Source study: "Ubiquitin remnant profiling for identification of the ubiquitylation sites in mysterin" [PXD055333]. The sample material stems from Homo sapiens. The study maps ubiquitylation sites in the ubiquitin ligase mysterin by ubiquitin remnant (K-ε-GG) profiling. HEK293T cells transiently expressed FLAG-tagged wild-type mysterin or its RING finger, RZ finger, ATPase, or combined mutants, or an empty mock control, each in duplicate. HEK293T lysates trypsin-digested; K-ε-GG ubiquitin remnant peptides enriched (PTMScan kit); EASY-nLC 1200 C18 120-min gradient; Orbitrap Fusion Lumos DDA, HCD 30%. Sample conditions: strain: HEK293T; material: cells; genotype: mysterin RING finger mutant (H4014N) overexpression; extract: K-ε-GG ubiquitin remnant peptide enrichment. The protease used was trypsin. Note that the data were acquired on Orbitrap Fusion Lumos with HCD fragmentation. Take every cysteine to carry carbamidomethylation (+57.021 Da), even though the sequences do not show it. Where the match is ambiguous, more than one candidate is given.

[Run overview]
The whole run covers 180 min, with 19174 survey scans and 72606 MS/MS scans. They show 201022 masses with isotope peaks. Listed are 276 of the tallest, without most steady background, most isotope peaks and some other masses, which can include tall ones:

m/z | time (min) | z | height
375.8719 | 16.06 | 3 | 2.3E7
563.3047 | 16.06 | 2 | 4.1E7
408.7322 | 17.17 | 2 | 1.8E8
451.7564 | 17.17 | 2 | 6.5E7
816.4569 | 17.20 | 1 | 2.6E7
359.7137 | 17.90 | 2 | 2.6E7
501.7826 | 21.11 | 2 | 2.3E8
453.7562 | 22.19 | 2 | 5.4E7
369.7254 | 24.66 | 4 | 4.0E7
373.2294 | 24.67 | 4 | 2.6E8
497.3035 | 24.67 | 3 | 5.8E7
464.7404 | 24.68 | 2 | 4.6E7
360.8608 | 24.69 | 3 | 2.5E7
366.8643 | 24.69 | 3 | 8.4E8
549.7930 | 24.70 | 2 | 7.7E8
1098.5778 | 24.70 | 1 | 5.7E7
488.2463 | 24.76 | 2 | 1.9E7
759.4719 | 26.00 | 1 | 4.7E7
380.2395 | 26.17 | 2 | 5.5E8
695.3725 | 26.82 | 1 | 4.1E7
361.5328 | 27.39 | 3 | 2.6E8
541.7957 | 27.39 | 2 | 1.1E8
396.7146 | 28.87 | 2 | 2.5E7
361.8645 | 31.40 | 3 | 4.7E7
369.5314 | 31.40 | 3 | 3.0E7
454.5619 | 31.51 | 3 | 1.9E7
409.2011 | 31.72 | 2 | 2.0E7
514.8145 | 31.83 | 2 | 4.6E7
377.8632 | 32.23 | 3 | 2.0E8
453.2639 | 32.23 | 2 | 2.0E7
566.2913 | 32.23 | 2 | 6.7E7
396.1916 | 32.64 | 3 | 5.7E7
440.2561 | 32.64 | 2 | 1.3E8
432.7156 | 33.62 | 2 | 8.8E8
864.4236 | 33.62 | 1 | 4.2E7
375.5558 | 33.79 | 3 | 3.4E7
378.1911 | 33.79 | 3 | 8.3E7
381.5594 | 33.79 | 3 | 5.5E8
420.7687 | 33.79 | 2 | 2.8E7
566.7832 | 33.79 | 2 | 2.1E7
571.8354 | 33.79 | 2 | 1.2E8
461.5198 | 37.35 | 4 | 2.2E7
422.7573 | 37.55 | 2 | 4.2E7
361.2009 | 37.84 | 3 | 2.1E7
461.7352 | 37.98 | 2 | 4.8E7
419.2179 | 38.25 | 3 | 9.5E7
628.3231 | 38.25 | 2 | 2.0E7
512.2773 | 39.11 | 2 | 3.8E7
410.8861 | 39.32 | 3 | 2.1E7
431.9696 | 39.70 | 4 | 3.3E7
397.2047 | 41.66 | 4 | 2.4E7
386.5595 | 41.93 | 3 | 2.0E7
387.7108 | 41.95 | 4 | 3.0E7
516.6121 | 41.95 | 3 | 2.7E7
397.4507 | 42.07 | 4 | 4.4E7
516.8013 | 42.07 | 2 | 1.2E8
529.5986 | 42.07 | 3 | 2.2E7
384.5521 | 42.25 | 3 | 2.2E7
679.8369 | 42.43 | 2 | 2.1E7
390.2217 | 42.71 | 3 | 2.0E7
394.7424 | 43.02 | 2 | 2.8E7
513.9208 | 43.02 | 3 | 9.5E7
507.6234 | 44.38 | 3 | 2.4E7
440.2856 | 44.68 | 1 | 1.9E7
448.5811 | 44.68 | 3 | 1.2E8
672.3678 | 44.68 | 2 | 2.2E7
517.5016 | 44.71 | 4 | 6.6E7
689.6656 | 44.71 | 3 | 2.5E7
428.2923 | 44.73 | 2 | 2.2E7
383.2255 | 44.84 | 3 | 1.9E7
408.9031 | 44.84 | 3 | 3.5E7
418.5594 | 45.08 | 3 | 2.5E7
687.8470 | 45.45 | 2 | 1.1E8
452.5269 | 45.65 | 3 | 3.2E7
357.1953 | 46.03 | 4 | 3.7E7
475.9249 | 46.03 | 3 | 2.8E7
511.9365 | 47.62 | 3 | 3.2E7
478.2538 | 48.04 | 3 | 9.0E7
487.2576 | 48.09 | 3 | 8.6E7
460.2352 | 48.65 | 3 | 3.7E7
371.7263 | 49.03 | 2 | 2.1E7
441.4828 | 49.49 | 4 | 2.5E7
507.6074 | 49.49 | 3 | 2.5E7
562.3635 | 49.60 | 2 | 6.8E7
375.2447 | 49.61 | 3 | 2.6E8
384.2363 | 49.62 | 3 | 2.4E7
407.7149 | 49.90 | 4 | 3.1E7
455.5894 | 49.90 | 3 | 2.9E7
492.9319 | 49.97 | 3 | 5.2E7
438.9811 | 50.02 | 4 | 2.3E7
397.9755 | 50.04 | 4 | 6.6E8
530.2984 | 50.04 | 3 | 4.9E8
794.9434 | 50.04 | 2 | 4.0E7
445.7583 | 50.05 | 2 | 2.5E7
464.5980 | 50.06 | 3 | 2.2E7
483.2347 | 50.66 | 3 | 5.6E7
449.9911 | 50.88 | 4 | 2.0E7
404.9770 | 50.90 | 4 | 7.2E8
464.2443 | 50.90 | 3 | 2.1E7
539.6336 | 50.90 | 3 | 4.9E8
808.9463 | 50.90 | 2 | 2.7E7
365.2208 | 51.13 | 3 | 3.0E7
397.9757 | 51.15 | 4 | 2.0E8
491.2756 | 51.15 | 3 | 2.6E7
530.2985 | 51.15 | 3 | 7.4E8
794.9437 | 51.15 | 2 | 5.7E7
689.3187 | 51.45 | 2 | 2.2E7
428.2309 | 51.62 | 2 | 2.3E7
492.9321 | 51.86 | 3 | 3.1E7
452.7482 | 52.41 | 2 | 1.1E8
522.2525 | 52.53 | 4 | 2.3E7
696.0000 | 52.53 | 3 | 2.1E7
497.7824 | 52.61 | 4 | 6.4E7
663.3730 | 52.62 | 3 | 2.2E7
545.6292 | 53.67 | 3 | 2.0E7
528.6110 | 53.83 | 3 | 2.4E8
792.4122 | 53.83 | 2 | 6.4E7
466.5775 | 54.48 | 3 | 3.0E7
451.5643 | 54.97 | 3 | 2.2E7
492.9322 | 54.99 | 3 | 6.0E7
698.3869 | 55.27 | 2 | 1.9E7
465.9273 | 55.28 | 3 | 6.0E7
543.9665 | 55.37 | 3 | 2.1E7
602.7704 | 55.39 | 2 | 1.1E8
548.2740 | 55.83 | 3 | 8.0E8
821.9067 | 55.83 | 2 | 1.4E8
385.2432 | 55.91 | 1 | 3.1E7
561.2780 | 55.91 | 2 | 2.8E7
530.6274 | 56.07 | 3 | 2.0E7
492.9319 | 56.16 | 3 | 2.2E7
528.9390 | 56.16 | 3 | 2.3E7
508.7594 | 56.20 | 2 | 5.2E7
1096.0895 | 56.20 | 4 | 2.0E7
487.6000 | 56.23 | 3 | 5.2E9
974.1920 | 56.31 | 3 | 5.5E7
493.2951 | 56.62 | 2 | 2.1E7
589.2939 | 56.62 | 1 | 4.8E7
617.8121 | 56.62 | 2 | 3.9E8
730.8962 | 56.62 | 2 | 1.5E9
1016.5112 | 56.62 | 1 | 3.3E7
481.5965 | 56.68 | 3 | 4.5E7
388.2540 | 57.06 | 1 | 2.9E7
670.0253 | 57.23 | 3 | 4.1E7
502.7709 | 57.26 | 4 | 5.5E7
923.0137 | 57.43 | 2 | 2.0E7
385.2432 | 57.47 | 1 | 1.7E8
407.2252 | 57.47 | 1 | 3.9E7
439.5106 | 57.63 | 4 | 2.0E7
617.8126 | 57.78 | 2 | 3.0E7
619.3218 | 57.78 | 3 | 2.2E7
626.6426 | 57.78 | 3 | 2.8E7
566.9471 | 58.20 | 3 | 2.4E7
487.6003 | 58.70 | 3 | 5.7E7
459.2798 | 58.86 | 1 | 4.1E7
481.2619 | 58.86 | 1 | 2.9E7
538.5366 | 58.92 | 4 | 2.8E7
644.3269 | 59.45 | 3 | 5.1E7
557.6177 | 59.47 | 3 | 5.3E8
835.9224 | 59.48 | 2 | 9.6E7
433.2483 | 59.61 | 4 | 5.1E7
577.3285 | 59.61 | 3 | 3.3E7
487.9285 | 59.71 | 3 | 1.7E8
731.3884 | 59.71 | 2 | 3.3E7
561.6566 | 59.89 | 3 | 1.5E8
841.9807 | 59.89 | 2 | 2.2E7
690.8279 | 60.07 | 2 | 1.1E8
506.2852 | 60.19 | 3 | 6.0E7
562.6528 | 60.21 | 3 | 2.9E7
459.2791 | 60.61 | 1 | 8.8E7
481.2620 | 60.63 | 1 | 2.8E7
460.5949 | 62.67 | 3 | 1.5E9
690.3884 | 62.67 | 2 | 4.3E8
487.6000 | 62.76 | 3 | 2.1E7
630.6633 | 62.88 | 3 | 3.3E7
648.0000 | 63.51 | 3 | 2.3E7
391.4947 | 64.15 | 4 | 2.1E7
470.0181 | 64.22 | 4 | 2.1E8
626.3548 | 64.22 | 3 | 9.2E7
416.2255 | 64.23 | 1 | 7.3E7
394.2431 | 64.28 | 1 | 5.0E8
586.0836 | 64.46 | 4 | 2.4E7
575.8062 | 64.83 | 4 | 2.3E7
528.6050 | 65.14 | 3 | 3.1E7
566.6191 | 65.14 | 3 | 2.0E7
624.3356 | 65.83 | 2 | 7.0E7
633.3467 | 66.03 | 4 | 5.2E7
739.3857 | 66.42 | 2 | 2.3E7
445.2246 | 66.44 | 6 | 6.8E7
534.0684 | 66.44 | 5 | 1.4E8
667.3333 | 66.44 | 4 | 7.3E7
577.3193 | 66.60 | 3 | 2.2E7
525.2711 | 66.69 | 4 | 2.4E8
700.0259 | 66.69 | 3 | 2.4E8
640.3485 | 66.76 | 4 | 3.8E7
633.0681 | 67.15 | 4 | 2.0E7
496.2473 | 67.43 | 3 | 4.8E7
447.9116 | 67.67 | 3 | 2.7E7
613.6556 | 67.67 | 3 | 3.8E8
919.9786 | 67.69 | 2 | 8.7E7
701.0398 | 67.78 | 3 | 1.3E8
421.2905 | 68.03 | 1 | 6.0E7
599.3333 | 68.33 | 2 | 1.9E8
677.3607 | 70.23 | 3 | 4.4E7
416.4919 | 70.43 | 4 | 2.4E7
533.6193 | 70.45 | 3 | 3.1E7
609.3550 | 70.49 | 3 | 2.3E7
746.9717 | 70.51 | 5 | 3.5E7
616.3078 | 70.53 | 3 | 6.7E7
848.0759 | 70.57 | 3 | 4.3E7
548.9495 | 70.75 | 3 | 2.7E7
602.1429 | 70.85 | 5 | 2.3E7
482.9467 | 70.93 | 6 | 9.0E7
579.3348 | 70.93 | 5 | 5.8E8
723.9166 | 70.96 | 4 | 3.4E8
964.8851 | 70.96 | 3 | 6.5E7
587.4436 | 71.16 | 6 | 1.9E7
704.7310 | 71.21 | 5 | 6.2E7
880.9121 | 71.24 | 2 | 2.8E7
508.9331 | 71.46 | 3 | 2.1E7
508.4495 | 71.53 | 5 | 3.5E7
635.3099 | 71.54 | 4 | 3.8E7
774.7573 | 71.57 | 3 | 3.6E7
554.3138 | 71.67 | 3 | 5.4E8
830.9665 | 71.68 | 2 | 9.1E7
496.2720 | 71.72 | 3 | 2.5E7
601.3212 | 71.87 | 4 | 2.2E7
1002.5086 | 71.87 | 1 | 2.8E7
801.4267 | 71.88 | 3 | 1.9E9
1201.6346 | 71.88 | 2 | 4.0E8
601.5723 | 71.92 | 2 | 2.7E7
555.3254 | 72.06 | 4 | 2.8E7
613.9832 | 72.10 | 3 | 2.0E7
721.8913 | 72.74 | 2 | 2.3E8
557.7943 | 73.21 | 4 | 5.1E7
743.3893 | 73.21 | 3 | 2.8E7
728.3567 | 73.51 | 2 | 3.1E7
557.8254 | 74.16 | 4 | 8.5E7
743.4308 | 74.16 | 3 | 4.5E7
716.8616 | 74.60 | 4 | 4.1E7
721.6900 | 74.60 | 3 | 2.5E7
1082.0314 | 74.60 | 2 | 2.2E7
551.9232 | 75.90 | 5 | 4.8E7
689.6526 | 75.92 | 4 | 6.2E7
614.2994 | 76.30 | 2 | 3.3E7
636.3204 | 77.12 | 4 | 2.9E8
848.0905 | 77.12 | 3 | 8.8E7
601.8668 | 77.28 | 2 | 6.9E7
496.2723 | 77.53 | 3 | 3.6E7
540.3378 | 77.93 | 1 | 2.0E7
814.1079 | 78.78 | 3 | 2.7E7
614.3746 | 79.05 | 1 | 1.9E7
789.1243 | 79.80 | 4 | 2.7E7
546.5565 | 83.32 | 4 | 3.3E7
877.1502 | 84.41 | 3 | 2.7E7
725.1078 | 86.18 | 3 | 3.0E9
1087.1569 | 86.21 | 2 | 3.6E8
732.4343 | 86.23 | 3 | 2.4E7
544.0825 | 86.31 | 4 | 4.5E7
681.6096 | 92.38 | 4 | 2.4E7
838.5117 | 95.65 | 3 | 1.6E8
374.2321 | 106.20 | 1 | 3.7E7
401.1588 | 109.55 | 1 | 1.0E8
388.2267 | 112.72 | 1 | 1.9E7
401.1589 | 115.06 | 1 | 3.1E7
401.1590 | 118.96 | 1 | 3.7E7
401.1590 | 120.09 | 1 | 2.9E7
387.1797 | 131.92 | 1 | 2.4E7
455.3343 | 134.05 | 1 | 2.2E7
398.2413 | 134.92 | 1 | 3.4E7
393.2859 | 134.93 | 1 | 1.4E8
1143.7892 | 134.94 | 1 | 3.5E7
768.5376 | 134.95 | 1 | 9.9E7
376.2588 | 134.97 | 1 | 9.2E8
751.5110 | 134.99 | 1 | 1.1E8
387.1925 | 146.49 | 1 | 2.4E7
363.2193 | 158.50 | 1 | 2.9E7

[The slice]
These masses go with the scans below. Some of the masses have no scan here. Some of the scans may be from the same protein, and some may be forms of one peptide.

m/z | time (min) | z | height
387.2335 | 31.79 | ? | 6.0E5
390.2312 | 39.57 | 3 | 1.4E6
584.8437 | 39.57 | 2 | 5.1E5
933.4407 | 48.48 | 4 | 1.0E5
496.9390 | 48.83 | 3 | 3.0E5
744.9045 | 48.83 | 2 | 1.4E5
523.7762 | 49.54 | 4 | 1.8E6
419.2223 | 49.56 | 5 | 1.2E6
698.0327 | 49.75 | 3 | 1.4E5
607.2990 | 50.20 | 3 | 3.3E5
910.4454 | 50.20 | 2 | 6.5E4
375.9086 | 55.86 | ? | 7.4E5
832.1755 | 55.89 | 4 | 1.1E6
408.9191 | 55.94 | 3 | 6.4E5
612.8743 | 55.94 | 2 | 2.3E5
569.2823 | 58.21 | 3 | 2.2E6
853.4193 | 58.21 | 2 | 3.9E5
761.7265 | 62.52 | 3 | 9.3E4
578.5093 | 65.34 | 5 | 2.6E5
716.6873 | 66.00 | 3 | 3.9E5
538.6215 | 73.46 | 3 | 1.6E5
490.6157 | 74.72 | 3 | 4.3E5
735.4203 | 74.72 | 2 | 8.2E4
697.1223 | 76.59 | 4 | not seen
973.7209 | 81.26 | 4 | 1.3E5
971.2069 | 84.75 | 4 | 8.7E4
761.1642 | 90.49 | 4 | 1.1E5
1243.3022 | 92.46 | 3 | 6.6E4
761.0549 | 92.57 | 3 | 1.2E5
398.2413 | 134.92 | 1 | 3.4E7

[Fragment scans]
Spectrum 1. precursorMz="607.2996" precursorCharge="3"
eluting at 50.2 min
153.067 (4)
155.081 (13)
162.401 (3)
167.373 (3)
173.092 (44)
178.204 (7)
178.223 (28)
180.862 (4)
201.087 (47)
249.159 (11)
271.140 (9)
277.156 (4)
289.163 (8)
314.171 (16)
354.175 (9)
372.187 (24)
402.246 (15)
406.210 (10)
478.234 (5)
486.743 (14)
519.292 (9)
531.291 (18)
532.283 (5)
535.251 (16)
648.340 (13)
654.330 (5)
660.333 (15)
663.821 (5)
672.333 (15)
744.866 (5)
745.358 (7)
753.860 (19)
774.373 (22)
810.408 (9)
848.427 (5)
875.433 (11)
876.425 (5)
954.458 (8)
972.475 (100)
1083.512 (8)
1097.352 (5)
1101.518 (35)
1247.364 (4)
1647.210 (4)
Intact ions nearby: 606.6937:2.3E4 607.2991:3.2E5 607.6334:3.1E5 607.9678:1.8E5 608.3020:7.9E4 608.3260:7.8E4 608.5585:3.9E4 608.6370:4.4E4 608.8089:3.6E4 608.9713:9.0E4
Matched peaks:
y2 +NR: 289.16
y3 +L: 402.25
y4 +E: 531.29
y5 +E: 660.33
y6 +N: 774.37
y7 +T: 875.43
y8 +P: 972.48
y8++: 486.74
y9 +E: 1101.52
y10++ +K[GG]: 672.33
y11++ +Y: 753.86
y12++ +L: 810.41
b2 +AE: 201.09
b3 +L: 314.17
y8-H2O: 954.46
y8-NH3++: 478.23
y9-H2O: 1083.51
y10-NH3++: 663.82
y11-H2O++: 744.87
y11-NH3++: 745.36
a2: 173.09
internal-LY-CO: 249.16
internal-LY: 277.16
internal-K[GG]E-H2O: 354.18
internal-K[GG]E: 372.19
internal-YK[GG]: 406.21
internal-LYK[GG]: 519.29
internal-YK[GG]E: 535.25
internal-ELYK[GG]: 648.34
Potential peptides:
1. AELYK[GG]EPTNEELNR	confident
Source protein: Nucleolar protein 6 (NOL6, Q9H6R4)

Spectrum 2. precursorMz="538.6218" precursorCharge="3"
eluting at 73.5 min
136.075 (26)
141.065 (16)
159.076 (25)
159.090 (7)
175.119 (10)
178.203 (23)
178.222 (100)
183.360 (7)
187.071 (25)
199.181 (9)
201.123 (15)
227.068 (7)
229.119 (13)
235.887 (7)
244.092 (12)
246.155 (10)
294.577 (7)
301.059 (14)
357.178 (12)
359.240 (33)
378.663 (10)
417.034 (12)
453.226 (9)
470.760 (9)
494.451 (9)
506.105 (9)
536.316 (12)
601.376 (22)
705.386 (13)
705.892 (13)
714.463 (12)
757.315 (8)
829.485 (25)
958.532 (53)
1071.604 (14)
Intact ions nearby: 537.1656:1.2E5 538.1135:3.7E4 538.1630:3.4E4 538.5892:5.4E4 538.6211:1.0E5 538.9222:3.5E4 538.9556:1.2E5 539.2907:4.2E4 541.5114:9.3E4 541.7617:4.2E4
Matched peaks:
y1 +R: 175.12
y2 +A: 246.16
y3 +L: 359.24
y4 +K[GG]: 601.38
y5 +L: 714.46
y6 +D: 829.49
y7 +E: 958.53
y8 +I: 1071.60
y8++: 536.32
b2 +GE: 187.07
y7-H2O++: 470.76
y11-H2O++: 705.39
y11-NH3++: 705.89
a2: 159.08
internal-DL-CO: 201.12
internal-DL: 229.12
internal-QD: 244.09
internal-QDL: 357.18
Potential peptides:
1. GEQDLIEDLK[GG]LAR	confident
Source protein: Neuroepithelial cell-transforming gene 1 protein (NET1, Q7Z628)

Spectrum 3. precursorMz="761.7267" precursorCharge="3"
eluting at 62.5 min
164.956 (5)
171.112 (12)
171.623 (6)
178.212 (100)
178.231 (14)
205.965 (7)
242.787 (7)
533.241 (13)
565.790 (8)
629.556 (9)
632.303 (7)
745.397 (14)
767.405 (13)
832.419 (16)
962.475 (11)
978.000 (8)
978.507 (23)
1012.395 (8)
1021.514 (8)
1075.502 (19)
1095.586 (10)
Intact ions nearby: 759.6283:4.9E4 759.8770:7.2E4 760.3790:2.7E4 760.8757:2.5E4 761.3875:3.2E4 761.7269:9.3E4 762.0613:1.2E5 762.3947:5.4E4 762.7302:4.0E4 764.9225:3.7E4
Matched peaks:
y4: 533.24
y5 +V: 632.30
y6 +L: 745.40
y7 +S: 832.42
y9 +NE: 1075.50
y17++: 978.00
y18++ +S: 1021.51
b2 +VA: 171.11
b11: 1095.59
Potential peptides:
1. VAASPK[GG]SPTAALNESLVECPK	fairly confident
Source protein: Centrosomal protein of 55 kDa (CEP55, Q53EZ4)

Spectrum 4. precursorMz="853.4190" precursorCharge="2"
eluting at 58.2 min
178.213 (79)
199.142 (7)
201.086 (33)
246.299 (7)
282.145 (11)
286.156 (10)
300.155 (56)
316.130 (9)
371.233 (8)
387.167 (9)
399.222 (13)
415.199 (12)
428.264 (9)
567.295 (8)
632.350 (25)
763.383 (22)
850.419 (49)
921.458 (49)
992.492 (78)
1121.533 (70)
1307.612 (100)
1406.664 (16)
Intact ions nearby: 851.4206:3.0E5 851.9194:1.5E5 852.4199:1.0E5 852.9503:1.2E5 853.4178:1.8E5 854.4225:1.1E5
Matched peaks:
y4: 632.35
y5 +M: 763.38
y6 +S: 850.42
y7 +A: 921.46
y8 +A: 992.49
y9 +E: 1121.53
y10 +W: 1307.61
b2 +EA: 201.09
b3 +V: 300.16
b4 +V: 399.22
b3-H2O: 282.15
b5-H2O: 567.30
internal-VV: 199.14
internal-VW: 286.16
internal-WE: 316.13
internal-WEA: 387.17
internal-VWE: 415.20
Potential peptides:
1. EAVVWEAASMSQK[GG]R	confident
Source protein: Nucleolar protein 6 (NOL6, Q9H6R4)

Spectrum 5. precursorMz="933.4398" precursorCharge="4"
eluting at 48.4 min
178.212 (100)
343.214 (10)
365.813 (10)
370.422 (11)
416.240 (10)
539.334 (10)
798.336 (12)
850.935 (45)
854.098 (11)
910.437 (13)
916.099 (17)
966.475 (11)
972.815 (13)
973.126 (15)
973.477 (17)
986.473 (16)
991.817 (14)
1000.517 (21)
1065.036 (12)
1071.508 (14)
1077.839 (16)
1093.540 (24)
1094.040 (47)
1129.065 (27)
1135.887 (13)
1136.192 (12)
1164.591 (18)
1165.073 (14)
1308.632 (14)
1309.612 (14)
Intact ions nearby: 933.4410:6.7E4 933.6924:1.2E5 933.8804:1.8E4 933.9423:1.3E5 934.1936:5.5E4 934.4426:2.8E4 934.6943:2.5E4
Matched peaks:
y14++: 850.94
y16++ +GK[GG]: 1000.52
y17++ +E: 1065.04
y18++ +G: 1093.54
y19++ +A: 1129.07
y20++ +A: 1164.59
y24++: 1308.63
b8-H2O: 798.34
y18++ iso1: 1094.04
Potential peptides:
1. EPTSSEQGGLEGSGSAAGEGK[GG]PALSEEERQEQTKR	tentative
Source protein: UBX domain-containing protein 1 (UBXN1, Q04323), if the peptide is right

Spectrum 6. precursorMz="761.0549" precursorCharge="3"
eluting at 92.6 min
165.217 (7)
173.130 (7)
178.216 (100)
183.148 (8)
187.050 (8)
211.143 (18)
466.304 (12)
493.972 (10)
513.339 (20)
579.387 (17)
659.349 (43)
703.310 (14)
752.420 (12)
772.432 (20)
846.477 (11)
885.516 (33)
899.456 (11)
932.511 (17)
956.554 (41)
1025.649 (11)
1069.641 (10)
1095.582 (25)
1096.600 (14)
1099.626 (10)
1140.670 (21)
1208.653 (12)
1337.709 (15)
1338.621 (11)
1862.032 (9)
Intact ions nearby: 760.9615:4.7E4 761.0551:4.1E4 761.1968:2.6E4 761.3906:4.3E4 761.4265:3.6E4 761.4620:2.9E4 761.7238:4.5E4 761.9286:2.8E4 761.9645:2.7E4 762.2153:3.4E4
Matched peaks:
y7: 932.51
y8 +Y: 1095.58
y9 +I: 1208.65
y10 +E: 1337.71
y13++ +IIQ: 846.48
b6: 703.31
Potential peptides:
1. NM[Oxidation]AEQIIQEIYSQIQSK[GG]K	tentative
2. NM[Oxidation]AEQIIQEIYSQIQSKK[GG]	doubtful
Source protein: Transketolase (TKT, P29401)

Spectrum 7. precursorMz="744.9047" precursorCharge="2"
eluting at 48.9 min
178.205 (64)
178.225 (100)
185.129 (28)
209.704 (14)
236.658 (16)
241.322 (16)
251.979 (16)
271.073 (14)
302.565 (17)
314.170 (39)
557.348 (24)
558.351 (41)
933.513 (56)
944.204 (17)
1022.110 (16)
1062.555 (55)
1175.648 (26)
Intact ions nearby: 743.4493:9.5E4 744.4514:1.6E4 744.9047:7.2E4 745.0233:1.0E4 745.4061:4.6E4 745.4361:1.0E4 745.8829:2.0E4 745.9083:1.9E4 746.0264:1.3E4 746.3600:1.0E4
Matched peaks:
y7: 933.51
y8 +E: 1062.56
y9 +L: 1175.65
b2 +IA: 185.13
b3 +E: 314.17
Potential peptides:
1. IAELESK[GG]TNTLR	fairly confident
Source protein: Centrosomal protein of 55 kDa (CEP55, Q53EZ4)

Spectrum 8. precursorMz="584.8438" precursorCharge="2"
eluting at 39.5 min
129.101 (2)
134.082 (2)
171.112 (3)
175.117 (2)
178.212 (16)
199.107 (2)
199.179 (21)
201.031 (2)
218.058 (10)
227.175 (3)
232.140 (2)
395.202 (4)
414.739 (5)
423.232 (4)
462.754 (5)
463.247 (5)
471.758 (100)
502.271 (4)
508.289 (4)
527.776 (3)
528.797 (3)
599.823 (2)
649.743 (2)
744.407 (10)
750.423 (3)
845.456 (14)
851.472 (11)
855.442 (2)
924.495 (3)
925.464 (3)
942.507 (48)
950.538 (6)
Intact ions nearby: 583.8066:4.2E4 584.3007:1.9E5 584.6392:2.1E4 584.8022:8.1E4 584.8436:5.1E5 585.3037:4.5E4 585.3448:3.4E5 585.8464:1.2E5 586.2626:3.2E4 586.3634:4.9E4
Matched peaks:
y1 +R: 175.12
y4 +NNV: 502.27
y5 +K[GG]: 744.41
y6 +T: 845.46
y6++: 423.23
y7 +P: 942.51
y7++: 471.76
b2 +LL: 227.18
y7-H2O: 924.50
y7-H2O++: 462.75
y7-NH3++: 463.25
a2: 199.18
internal-PT-CO: 171.11
internal-PT: 199.11
Potential peptides:
1. LLPTK[GG]NNVR	confident
Source protein: Nucleolar protein 6 (NOL6, Q9H6R4)

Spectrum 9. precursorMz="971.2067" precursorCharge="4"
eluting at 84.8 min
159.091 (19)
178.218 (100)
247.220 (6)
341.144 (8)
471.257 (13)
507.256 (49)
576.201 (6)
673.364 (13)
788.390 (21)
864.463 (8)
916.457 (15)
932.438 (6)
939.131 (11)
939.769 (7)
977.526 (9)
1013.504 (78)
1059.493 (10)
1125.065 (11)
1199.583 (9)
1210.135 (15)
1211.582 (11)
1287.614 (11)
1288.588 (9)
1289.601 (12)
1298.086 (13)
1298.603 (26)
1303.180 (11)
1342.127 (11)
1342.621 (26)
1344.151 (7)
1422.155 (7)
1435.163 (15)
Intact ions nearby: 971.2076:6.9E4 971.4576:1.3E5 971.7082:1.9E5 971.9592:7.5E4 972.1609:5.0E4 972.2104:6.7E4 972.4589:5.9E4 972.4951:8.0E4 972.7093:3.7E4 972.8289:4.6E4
Matched peaks:
y6: 673.36
y7 +D: 788.39
y8 +Q: 916.46
y9 +P: 1013.50
y9++: 507.26
y10 +W: 1199.58
b3 +LDK[GG]: 471.26
b8: 1059.49
b10 +VE: 1287.61
b23++: 1342.13
b24++ +W: 1435.16
y23-NH3++: 1289.60
internal-PQD: 341.14
imm. W: 159.09
b23++ iso1: 1342.62
Potential peptides:
1. LDK[GG]PCPAYVEPMTVVCHLEGSGQWPQDAEAVQR	fairly confident
Source protein: Nucleolar protein 6 (NOL6, Q9H6R4)

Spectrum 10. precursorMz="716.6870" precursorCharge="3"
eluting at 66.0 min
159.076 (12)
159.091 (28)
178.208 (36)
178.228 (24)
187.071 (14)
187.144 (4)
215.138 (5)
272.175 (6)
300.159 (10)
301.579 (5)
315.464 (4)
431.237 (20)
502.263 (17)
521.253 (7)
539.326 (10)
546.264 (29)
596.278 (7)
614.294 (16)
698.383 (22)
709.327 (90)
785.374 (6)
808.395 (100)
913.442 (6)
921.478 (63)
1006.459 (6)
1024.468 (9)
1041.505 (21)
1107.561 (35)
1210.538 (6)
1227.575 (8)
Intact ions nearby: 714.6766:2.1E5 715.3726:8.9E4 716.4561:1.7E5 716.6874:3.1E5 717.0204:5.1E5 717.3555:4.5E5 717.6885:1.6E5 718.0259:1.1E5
Matched peaks:
y3 +QQR: 431.24
y4 +D: 546.26
y5 +Y: 709.33
y6 +V: 808.40
y7 +L: 921.48
y8 +W: 1107.56
b2 +DA: 187.07
b3 +L: 300.16
b6 +EK[GG]N: 785.37
b7 +Q: 913.44
b8 +Q: 1041.51
b8++: 521.25
b9 +W: 1227.58
b9++: 614.29
b8-NH3: 1024.47
b9-NH3: 1210.54
a2: 159.08
imm. W: 159.09
Potential peptides:
1. DALEK[GG]NQQWLVYDQQR	confident
Source protein: Centrosomal protein of 55 kDa (CEP55, Q53EZ4)

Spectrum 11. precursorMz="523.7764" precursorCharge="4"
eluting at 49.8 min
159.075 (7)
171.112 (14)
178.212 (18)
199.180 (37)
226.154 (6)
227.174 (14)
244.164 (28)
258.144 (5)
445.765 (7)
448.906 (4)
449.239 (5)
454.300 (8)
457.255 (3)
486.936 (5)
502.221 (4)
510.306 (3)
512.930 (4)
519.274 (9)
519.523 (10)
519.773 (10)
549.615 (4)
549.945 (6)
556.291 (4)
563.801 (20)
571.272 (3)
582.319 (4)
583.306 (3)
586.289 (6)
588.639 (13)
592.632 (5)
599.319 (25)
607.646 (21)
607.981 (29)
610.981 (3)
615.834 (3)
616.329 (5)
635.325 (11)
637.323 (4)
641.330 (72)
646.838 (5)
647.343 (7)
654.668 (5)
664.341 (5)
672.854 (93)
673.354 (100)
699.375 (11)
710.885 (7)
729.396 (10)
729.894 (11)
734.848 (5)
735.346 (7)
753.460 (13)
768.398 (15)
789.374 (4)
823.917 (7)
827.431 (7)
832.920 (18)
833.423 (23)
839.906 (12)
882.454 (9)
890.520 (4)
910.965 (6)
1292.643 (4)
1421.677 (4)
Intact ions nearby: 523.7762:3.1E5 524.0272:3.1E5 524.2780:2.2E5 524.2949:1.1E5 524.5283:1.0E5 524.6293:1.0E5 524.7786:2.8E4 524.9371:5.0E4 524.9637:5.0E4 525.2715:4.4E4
Matched peaks:
y2 +PK: 244.16
y4 +PL: 454.30
y6 +GK[GG]: 753.46
y7 +H: 890.52
y7++: 445.77
y9++ +SW: 582.32
y10++ +E: 646.84
y11++ +K: 710.89
y12++ +D: 768.40
y13++ +E: 832.92
y14++ +V: 882.45
y14+++: 588.64
y15++ +G: 910.97
y15+++: 607.65
y16+++ +T: 641.33
b2 +GI: 171.11
y2-H2O: 226.15
y13-H2O++: 823.92
p-H2O++++: 519.27
p-NH3++++: 519.52
internal-TGV: 258.14
p-NH3++++ iso1: 519.77
y15+++ iso1: 607.98
y10++ iso1: 647.34
y13++ iso1: 833.42
Potential peptides:
1. GITGVEDKESWHGK[GG]PLPK	confident
Source protein: Transketolase (TKT, P29401)

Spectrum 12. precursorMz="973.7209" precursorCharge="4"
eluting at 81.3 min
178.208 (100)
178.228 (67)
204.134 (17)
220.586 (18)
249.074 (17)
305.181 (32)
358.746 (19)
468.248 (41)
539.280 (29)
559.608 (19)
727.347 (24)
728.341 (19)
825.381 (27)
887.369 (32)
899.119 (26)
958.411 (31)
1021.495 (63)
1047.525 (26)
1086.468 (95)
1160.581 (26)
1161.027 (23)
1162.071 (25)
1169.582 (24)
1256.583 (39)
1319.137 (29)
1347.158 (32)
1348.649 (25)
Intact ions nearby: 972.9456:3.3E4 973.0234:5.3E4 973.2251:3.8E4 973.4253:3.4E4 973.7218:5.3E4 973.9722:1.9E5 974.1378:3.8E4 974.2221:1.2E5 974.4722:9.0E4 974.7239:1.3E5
Matched peaks:
y2 +GK: 204.13
y3 +T: 305.18
y4 +Y: 468.25
y5 +A: 539.28
y7 +GM: 727.35
y8 +C: 887.37
y9 +A: 958.41
y11 +GA: 1086.47
y13 +GL: 1256.58
b8: 825.38
b10 +PV: 1021.50
b22++: 1169.58
b26++: 1347.16
b22-H2O++: 1160.58
Potential peptides:
1. ISSDLDGHPVPK[GG]QAFTDVATGSLGQGLGAACGMAYTGK	fairly confident
Source protein: Transketolase (TKT, P29401)

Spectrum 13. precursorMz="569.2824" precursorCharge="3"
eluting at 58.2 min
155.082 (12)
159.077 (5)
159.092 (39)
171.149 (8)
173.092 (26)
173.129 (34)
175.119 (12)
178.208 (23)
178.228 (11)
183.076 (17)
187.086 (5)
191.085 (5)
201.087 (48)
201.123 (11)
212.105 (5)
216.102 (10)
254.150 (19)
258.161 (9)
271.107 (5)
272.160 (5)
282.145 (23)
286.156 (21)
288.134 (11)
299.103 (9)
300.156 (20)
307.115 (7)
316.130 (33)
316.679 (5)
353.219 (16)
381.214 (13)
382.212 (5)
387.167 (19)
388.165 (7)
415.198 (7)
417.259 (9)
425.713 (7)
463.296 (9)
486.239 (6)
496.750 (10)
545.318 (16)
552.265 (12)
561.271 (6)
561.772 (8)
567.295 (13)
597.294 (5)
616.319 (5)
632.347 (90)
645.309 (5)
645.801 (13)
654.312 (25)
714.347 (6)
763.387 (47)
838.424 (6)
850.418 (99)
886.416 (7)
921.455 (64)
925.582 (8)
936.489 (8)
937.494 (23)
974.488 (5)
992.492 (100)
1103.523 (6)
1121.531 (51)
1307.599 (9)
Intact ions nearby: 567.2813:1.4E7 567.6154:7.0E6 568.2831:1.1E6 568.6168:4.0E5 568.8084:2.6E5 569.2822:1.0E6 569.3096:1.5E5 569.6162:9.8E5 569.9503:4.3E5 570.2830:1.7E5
The same neutral mass as scan 4, at another charge and at about the same time. Recurring here: scan 4's b3, y4, y5, y6, y7, y8, y9 and y10.
Matched peaks:
y1 +R: 175.12
y2 +K[GG]: 417.26
y3 +Q: 545.32
y4 +S: 632.35
y4++: 316.68
y5 +M: 763.39
y6 +S: 850.42
y6++: 425.71
y7 +A: 921.46
y8 +A: 992.49
y8++: 496.75
y9 +E: 1121.53
y9++: 561.27
y10 +W: 1307.60
y10++: 654.31
b2 +EA: 201.09
b3 +V: 300.16
b6 +VWE: 714.35
y8-H2O: 974.49
y9-H2O: 1103.52
y9-H2O++: 552.27
y10-H2O++: 645.31
y10-NH3++: 645.80
b2-H2O: 183.08
b3-H2O: 282.15
b4-H2O: 381.21
b5-H2O: 567.30
a2: 173.09
a3: 272.16
internal-AS: 159.08
internal-VW-CO: 258.16
internal-VW: 286.16
internal-WE-CO: 288.13
internal-WE: 316.13
internal-WEA: 387.17
internal-VWE: 415.20
imm. W: 159.09
y9++ iso1: 561.77
Potential peptides:
1. EAVVWEAASMSQK[GG]R	confident
Source protein: Nucleolar protein 6 (NOL6, Q9H6R4)

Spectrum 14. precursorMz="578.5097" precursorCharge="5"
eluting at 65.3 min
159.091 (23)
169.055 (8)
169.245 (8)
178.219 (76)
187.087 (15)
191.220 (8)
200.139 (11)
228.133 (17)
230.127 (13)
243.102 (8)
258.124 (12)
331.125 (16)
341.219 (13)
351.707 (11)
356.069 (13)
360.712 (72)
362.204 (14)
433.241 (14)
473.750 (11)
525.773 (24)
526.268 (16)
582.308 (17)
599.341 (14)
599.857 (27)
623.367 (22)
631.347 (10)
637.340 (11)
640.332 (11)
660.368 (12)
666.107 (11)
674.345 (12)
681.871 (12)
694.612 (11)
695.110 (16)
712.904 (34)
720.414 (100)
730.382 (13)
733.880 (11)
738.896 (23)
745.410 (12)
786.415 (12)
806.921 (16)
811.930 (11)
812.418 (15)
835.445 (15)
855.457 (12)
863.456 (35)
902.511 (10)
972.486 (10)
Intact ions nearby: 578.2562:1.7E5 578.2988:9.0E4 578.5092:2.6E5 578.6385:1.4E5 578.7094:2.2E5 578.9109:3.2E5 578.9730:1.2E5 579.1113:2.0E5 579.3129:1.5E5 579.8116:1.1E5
Matched peaks:
y4: 623.37
y5 +P: 720.41
y5++: 360.71
y6 +D: 835.45
y8++ +SQ: 525.77
y9++ +I: 582.31
y20+++: 812.42
b2 +LN: 228.13
b3 +L: 341.22
b11++: 599.86
b13++ +PE: 712.90
b15++ +WD: 863.46
a2: 200.14
internal-SQD: 331.13
imm. W: 159.09
Potential peptides:
1. LNLLAHSRPPVPEWDISQDPPK[GG]HK	leaning
2. LNLLAHSRPPVPEWDISQDPPKHK[GG]	doubtful
Source protein: Nucleolar protein 6 (NOL6, Q9H6R4)

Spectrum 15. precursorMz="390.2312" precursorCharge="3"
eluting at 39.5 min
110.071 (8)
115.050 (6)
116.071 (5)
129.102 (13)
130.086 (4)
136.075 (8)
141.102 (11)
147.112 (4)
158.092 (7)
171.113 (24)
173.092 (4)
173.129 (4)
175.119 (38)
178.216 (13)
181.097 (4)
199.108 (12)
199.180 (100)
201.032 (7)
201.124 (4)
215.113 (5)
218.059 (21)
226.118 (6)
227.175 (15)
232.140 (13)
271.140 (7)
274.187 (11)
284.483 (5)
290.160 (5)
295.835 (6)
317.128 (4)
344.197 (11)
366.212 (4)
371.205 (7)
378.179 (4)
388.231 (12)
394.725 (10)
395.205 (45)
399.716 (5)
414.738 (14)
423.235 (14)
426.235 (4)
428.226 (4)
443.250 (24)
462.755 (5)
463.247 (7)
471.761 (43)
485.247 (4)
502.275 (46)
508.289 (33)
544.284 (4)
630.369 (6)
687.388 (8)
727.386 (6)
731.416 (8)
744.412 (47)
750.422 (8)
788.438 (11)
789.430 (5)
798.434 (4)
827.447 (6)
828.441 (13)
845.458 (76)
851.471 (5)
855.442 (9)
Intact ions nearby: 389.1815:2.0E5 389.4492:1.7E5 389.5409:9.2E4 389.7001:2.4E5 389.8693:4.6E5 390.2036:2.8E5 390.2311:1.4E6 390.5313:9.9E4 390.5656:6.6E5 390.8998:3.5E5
Same neutral mass as scan 8, in a different charge state and at about the same time. The peaks in common include scan 8's b2, y1, y4, y5, y6, y6++ and y7++.
Matched peaks:
y1 +R: 175.12
y2 +V: 274.19
y3 +N: 388.23
y4 +N: 502.28
y5 +K[GG]: 744.41
y6 +T: 845.46
y6++: 423.24
y7++ +P: 471.76
b2 +LL: 227.18
y1-NH3: 158.09
y3-NH3: 371.21
y4-NH3: 485.25
y5-NH3: 727.39
y6-H2O: 827.45
y6-NH3: 828.44
y7-H2O++: 462.76
y7-NH3++: 463.25
a2: 199.18
internal-PT-CO: 171.11
internal-PT-H2O: 181.10
internal-PT: 199.11
Potential peptides:
1. LLPTK[GG]NNVR	confident
Source protein: Nucleolar protein 6 (NOL6, Q9H6R4)

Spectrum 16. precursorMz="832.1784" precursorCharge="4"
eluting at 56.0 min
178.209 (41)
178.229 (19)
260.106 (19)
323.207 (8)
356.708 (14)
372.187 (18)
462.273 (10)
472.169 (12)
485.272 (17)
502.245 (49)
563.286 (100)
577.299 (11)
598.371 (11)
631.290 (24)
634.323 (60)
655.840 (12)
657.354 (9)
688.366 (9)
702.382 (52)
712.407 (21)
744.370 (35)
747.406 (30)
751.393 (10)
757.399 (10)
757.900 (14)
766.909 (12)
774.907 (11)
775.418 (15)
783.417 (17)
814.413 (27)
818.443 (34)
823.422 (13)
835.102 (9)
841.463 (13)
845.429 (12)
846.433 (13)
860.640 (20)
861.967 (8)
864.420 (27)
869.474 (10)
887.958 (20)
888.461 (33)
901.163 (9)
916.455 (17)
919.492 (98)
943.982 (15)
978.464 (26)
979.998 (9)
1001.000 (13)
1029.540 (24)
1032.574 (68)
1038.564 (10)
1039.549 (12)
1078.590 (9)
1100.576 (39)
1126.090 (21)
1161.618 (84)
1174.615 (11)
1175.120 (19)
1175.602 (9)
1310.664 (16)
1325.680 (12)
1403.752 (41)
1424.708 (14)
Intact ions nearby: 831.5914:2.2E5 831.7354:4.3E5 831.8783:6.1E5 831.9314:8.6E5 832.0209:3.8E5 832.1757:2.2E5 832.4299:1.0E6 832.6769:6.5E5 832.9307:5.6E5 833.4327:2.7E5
Matched peaks:
y5: 712.41
y5++: 356.71
y9++: 577.30
y12 +PSS: 1424.71
y16++: 887.96
y18++ +PE: 1001.00
b9: 864.42
b14: 1325.68
y16++ iso1: 888.46
Potential peptides:
1. KYGGSVGSQPPPVAPEPGPVPSSPSQEPPTK[GG]R	tentative
Source protein: UBX domain-containing protein 1 (UBXN1, Q04323), if the peptide is right

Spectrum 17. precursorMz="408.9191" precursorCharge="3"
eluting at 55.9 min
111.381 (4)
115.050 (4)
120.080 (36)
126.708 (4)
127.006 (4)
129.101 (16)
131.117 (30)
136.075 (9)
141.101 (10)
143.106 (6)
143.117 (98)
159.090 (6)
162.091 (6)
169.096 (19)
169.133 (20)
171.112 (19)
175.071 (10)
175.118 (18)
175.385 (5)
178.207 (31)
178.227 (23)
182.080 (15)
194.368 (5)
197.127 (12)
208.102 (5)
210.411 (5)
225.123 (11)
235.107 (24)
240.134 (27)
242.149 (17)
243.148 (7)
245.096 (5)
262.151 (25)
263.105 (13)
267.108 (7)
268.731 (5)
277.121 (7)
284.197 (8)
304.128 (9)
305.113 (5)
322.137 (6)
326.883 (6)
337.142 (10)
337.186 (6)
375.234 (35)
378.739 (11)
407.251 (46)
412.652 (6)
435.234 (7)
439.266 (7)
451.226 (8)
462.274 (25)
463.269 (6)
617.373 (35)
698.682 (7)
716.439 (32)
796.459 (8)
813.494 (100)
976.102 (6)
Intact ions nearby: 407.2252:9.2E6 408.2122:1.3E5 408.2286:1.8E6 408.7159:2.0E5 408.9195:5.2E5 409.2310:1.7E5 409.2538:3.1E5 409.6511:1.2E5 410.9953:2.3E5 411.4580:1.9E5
Matched peaks:
y1 +R: 175.12
y2 +S: 262.15
y3 +L: 375.23
y4 +K[GG]: 617.37
y5 +V: 716.44
y6 +P: 813.49
y6++: 407.25
b2 +GL: 171.11
b3 +L: 284.20
y6-NH3: 796.46
y7-H2O++: 462.27
a2: 143.12
internal-PV-CO: 169.13
internal-PV: 197.13
internal-LQ: 242.15
internal-PVK[GG]: 439.27
Potential peptides:
1. GLLQPVK[GG]LSR	confident
Source protein: Nucleolar protein 6 (NOL6, Q9H6R4)

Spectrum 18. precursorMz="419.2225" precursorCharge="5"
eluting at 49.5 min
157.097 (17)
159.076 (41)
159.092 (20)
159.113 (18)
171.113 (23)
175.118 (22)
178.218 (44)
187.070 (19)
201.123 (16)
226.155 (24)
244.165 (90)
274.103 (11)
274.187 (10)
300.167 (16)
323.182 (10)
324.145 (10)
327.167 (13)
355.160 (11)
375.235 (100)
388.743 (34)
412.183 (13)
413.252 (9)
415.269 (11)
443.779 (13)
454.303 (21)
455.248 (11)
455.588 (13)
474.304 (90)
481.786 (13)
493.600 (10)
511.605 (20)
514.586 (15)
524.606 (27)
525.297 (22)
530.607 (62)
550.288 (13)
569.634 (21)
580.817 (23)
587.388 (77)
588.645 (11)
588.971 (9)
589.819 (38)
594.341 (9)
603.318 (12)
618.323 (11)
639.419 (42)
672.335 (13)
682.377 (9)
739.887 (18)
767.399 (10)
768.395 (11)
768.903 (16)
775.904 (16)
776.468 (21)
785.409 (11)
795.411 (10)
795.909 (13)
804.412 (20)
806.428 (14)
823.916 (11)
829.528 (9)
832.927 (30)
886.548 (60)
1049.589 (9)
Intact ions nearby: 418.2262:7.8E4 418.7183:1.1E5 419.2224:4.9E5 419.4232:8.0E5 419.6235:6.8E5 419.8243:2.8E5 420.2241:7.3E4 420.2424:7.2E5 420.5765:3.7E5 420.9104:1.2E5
The same neutral mass as scan 11, at another charge and at about the same time. A modification may sit on another residue here, which would move the fragments between the two sites. The peaks in common include scan 11's b2, y2, y4, y12++, y13++ and y14+++.
Matched peaks:
y2 +PK: 244.17
y4 +PL: 454.30
y6 +GK: 639.42
y7++ +H: 388.74
y8++ +W: 481.79
y9 +S: 1049.59
y9++: 525.30
y10++ +E: 589.82
y12++ +DK[GG]: 768.40
y13++ +E: 832.93
y14+++ +V: 588.65
b2 +GI: 171.11
y2-H2O: 226.16
y10-H2O++: 580.82
y13-H2O++: 823.92
internal-HGK: 323.18
imm. W: 159.09
y12++ iso1: 768.90
Potential peptides:
1. GITGVEDK[GG]ESWHGKPLPK	confident
Source protein: Transketolase (TKT, P29401)

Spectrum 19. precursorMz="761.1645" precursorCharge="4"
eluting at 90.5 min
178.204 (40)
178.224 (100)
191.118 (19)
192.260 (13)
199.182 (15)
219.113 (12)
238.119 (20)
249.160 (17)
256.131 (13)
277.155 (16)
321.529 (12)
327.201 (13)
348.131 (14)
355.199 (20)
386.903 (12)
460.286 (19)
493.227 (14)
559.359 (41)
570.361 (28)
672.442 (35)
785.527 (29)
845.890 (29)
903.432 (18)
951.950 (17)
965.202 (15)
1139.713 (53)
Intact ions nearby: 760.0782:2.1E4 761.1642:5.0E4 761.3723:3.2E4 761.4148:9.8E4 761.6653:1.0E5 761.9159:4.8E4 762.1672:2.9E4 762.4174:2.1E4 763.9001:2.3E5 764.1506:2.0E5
Matched peaks:
y3 +AK[GG]K: 460.29
y4 +V: 559.36
y5 +I: 672.44
y6 +L: 785.53
y10: 1139.71
y10++: 570.36
b2 +AF: 219.11
b15++: 845.89
a2: 191.12
internal-PSA-H2O: 238.12
internal-PSA: 256.13
internal-VPSA: 355.20
Potential peptides:
1. AFSEADM[Oxidation]ERPLQELGLVPSAVLIVAK[GG]K	fairly confident
Source protein: UBX domain-containing protein 1 (UBXN1, Q04323)

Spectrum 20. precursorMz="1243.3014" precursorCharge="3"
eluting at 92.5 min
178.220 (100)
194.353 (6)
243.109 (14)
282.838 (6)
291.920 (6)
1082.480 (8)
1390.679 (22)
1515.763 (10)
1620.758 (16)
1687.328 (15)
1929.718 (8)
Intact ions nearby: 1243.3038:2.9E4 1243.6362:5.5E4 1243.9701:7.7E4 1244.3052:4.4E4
Matched peaks:
y12: 1390.68
y14 +TE: 1620.76
y25++: 1515.76
b2 +NQ: 243.11
Potential peptides:
1. NQITQLESLK[GG]QLHEFAITEPLVTFQGETENR	tentative
Source protein: Centrosomal protein of 55 kDa (CEP55, Q53EZ4), if the peptide is right

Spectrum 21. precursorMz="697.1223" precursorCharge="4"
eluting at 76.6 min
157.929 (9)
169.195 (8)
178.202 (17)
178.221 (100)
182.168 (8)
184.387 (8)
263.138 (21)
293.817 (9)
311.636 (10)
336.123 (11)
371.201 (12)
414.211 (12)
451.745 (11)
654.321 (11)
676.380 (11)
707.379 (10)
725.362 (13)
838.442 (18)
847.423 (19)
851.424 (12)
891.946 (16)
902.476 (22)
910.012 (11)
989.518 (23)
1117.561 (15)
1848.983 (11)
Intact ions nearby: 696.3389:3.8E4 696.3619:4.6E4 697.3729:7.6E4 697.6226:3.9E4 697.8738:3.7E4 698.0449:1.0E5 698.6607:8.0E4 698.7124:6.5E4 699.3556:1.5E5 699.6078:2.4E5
Matched peaks:
y6: 676.38
y8 +PE: 902.48
y8++: 451.75
y9 +S: 989.52
y10 +Q: 1117.56
b7-NH3++: 414.21
Potential peptides:
1. VAYQREPQILK[GG]EVQSPEGMISLR	tentative
Source protein: Nucleolar protein 6 (NOL6, Q9H6R4), if the peptide is right

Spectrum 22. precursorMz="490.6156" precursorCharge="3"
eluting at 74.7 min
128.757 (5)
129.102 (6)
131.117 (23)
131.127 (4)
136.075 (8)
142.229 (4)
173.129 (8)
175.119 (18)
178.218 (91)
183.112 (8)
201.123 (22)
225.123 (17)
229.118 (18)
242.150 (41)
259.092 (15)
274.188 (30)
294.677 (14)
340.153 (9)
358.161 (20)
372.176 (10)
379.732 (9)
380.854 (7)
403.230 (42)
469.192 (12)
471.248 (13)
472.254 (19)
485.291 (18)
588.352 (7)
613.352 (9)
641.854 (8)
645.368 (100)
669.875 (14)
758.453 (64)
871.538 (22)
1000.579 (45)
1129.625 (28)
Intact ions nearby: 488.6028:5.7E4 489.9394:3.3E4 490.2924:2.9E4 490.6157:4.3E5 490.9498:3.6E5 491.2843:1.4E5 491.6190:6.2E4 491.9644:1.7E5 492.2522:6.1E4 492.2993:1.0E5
Matched peaks:
y1 +R: 175.12
y2 +V: 274.19
y3 +E: 403.23
y4 +K[GG]: 645.37
y5 +L: 758.45
y5++: 379.73
y6 +L: 871.54
y7 +E: 1000.58
y8 +E: 1129.63
b2 +LQ: 242.15
y10-H2O++: 669.88
b2-NH3: 225.12
internal-VE-CO: 201.12
internal-VE: 229.12
internal-EE: 259.09
internal-VEE-H2O: 340.15
internal-VEE: 358.16
internal-EEL: 372.18
internal-VEEL: 471.25
Potential peptides:
1. LQVEELLK[GG]EVR	confident
Source protein: Nucleolar protein 6 (NOL6, Q9H6R4)

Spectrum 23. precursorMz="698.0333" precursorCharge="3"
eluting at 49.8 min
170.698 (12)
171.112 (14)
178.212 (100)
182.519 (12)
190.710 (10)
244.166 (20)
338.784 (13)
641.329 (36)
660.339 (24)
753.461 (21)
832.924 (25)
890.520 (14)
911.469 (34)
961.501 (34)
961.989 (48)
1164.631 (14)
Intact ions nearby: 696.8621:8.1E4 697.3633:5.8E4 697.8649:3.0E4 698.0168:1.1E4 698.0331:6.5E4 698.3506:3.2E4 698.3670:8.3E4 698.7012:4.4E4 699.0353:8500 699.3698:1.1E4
The same neutral mass as scan 11, at another charge and at about the same time. Recurring here: scan 11's b2, y2, y6, y7, y13++ and y16+++.
Matched peaks:
y2 +PK: 244.17
y6: 753.46
y7 +H: 890.52
y13++: 832.92
y16++ +TGV: 961.50
y16+++: 641.33
b2 +GI: 171.11
Potential peptides:
1. GITGVEDKESWHGK[GG]PLPK	fairly confident
Source protein: Transketolase (TKT, P29401)

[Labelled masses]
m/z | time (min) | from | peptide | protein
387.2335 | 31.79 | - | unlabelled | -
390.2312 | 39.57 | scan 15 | LLPTK[GG]NNVR | NOL6
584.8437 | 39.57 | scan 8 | LLPTK[GG]NNVR | NOL6
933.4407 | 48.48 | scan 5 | EPTSSEQGGLEGSGSAAGEGK[GG]PALSEEERQEQTKR (uncertain) | UBXN1, if the peptide is right
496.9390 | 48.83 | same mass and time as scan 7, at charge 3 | IAELESK[GG]TNTLR | CEP55
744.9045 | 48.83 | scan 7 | IAELESK[GG]TNTLR | CEP55
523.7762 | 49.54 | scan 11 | GITGVEDKESWHGK[GG]PLPK | TKT
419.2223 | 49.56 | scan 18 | GITGVEDK[GG]ESWHGKPLPK | TKT
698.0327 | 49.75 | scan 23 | GITGVEDKESWHGK[GG]PLPK | TKT
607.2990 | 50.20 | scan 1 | AELYK[GG]EPTNEELNR | NOL6
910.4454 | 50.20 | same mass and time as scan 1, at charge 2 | AELYK[GG]EPTNEELNR | NOL6
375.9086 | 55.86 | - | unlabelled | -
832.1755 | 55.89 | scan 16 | KYGGSVGSQPPPVAPEPGPVPSSPSQEPPTK[GG]R (uncertain) | UBXN1, if the peptide is right
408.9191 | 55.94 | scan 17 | GLLQPVK[GG]LSR | NOL6
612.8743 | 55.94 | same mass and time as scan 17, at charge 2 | GLLQPVK[GG]LSR | NOL6
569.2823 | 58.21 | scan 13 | EAVVWEAASMSQK[GG]R | NOL6
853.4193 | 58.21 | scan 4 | EAVVWEAASMSQK[GG]R | NOL6
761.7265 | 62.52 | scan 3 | VAASPK[GG]SPTAALNESLVECPK | CEP55
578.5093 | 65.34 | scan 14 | LNLLAHSRPPVPEWDISQDPPK[GG]HK (site uncertain) | NOL6
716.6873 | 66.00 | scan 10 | DALEK[GG]NQQWLVYDQQR | CEP55
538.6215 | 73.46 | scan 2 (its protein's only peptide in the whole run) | GEQDLIEDLK[GG]LAR | NET1 (rests on one peptide)
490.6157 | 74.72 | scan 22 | LQVEELLK[GG]EVR | NOL6
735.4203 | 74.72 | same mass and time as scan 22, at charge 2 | LQVEELLK[GG]EVR | NOL6
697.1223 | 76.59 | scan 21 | VAYQREPQILK[GG]EVQSPEGMISLR (uncertain) | NOL6, if the peptide is right
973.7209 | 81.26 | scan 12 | ISSDLDGHPVPK[GG]QAFTDVATGSLGQGLGAACGMAYTGK | TKT
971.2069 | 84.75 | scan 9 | LDK[GG]PCPAYVEPMTVVCHLEGSGQWPQDAEAVQR | NOL6
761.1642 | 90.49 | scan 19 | AFSEADM[Oxidation]ERPLQELGLVPSAVLIVAK[GG]K | UBXN1
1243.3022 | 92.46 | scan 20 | NQITQLESLK[GG]QLHEFAITEPLVTFQGETENR (uncertain) | CEP55, if the peptide is right
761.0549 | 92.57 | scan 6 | NM[Oxidation]AEQIIQEIYSQIQSK[GG]K (site uncertain) | TKT
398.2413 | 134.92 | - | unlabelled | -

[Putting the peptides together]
- Scans 1, 4, 8, 9, 13, 14, 15, 17 and 22: 7 peptides of Nucleolar protein 6 (NOL6, Q9H6R4). These scans cover residues 48-71, 86-96, 267-275, 522-545, 599-612 and 724-756 of its 1146 residues. Scan 21 may belong here too.
- Scans 3, 7 and 10: 3 peptides of Centrosomal protein of 55 kDa (CEP55, Q53EZ4). These scans cover residues 139-150, 176-191 and 422-442 of its 464 residues. Scan 20 may belong here too.
- Scans 6, 11, 12, 18 and 23: 3 peptides of Transketolase (TKT, P29401). These scans cover residues 103-140 and 247-282 of its 623 residues.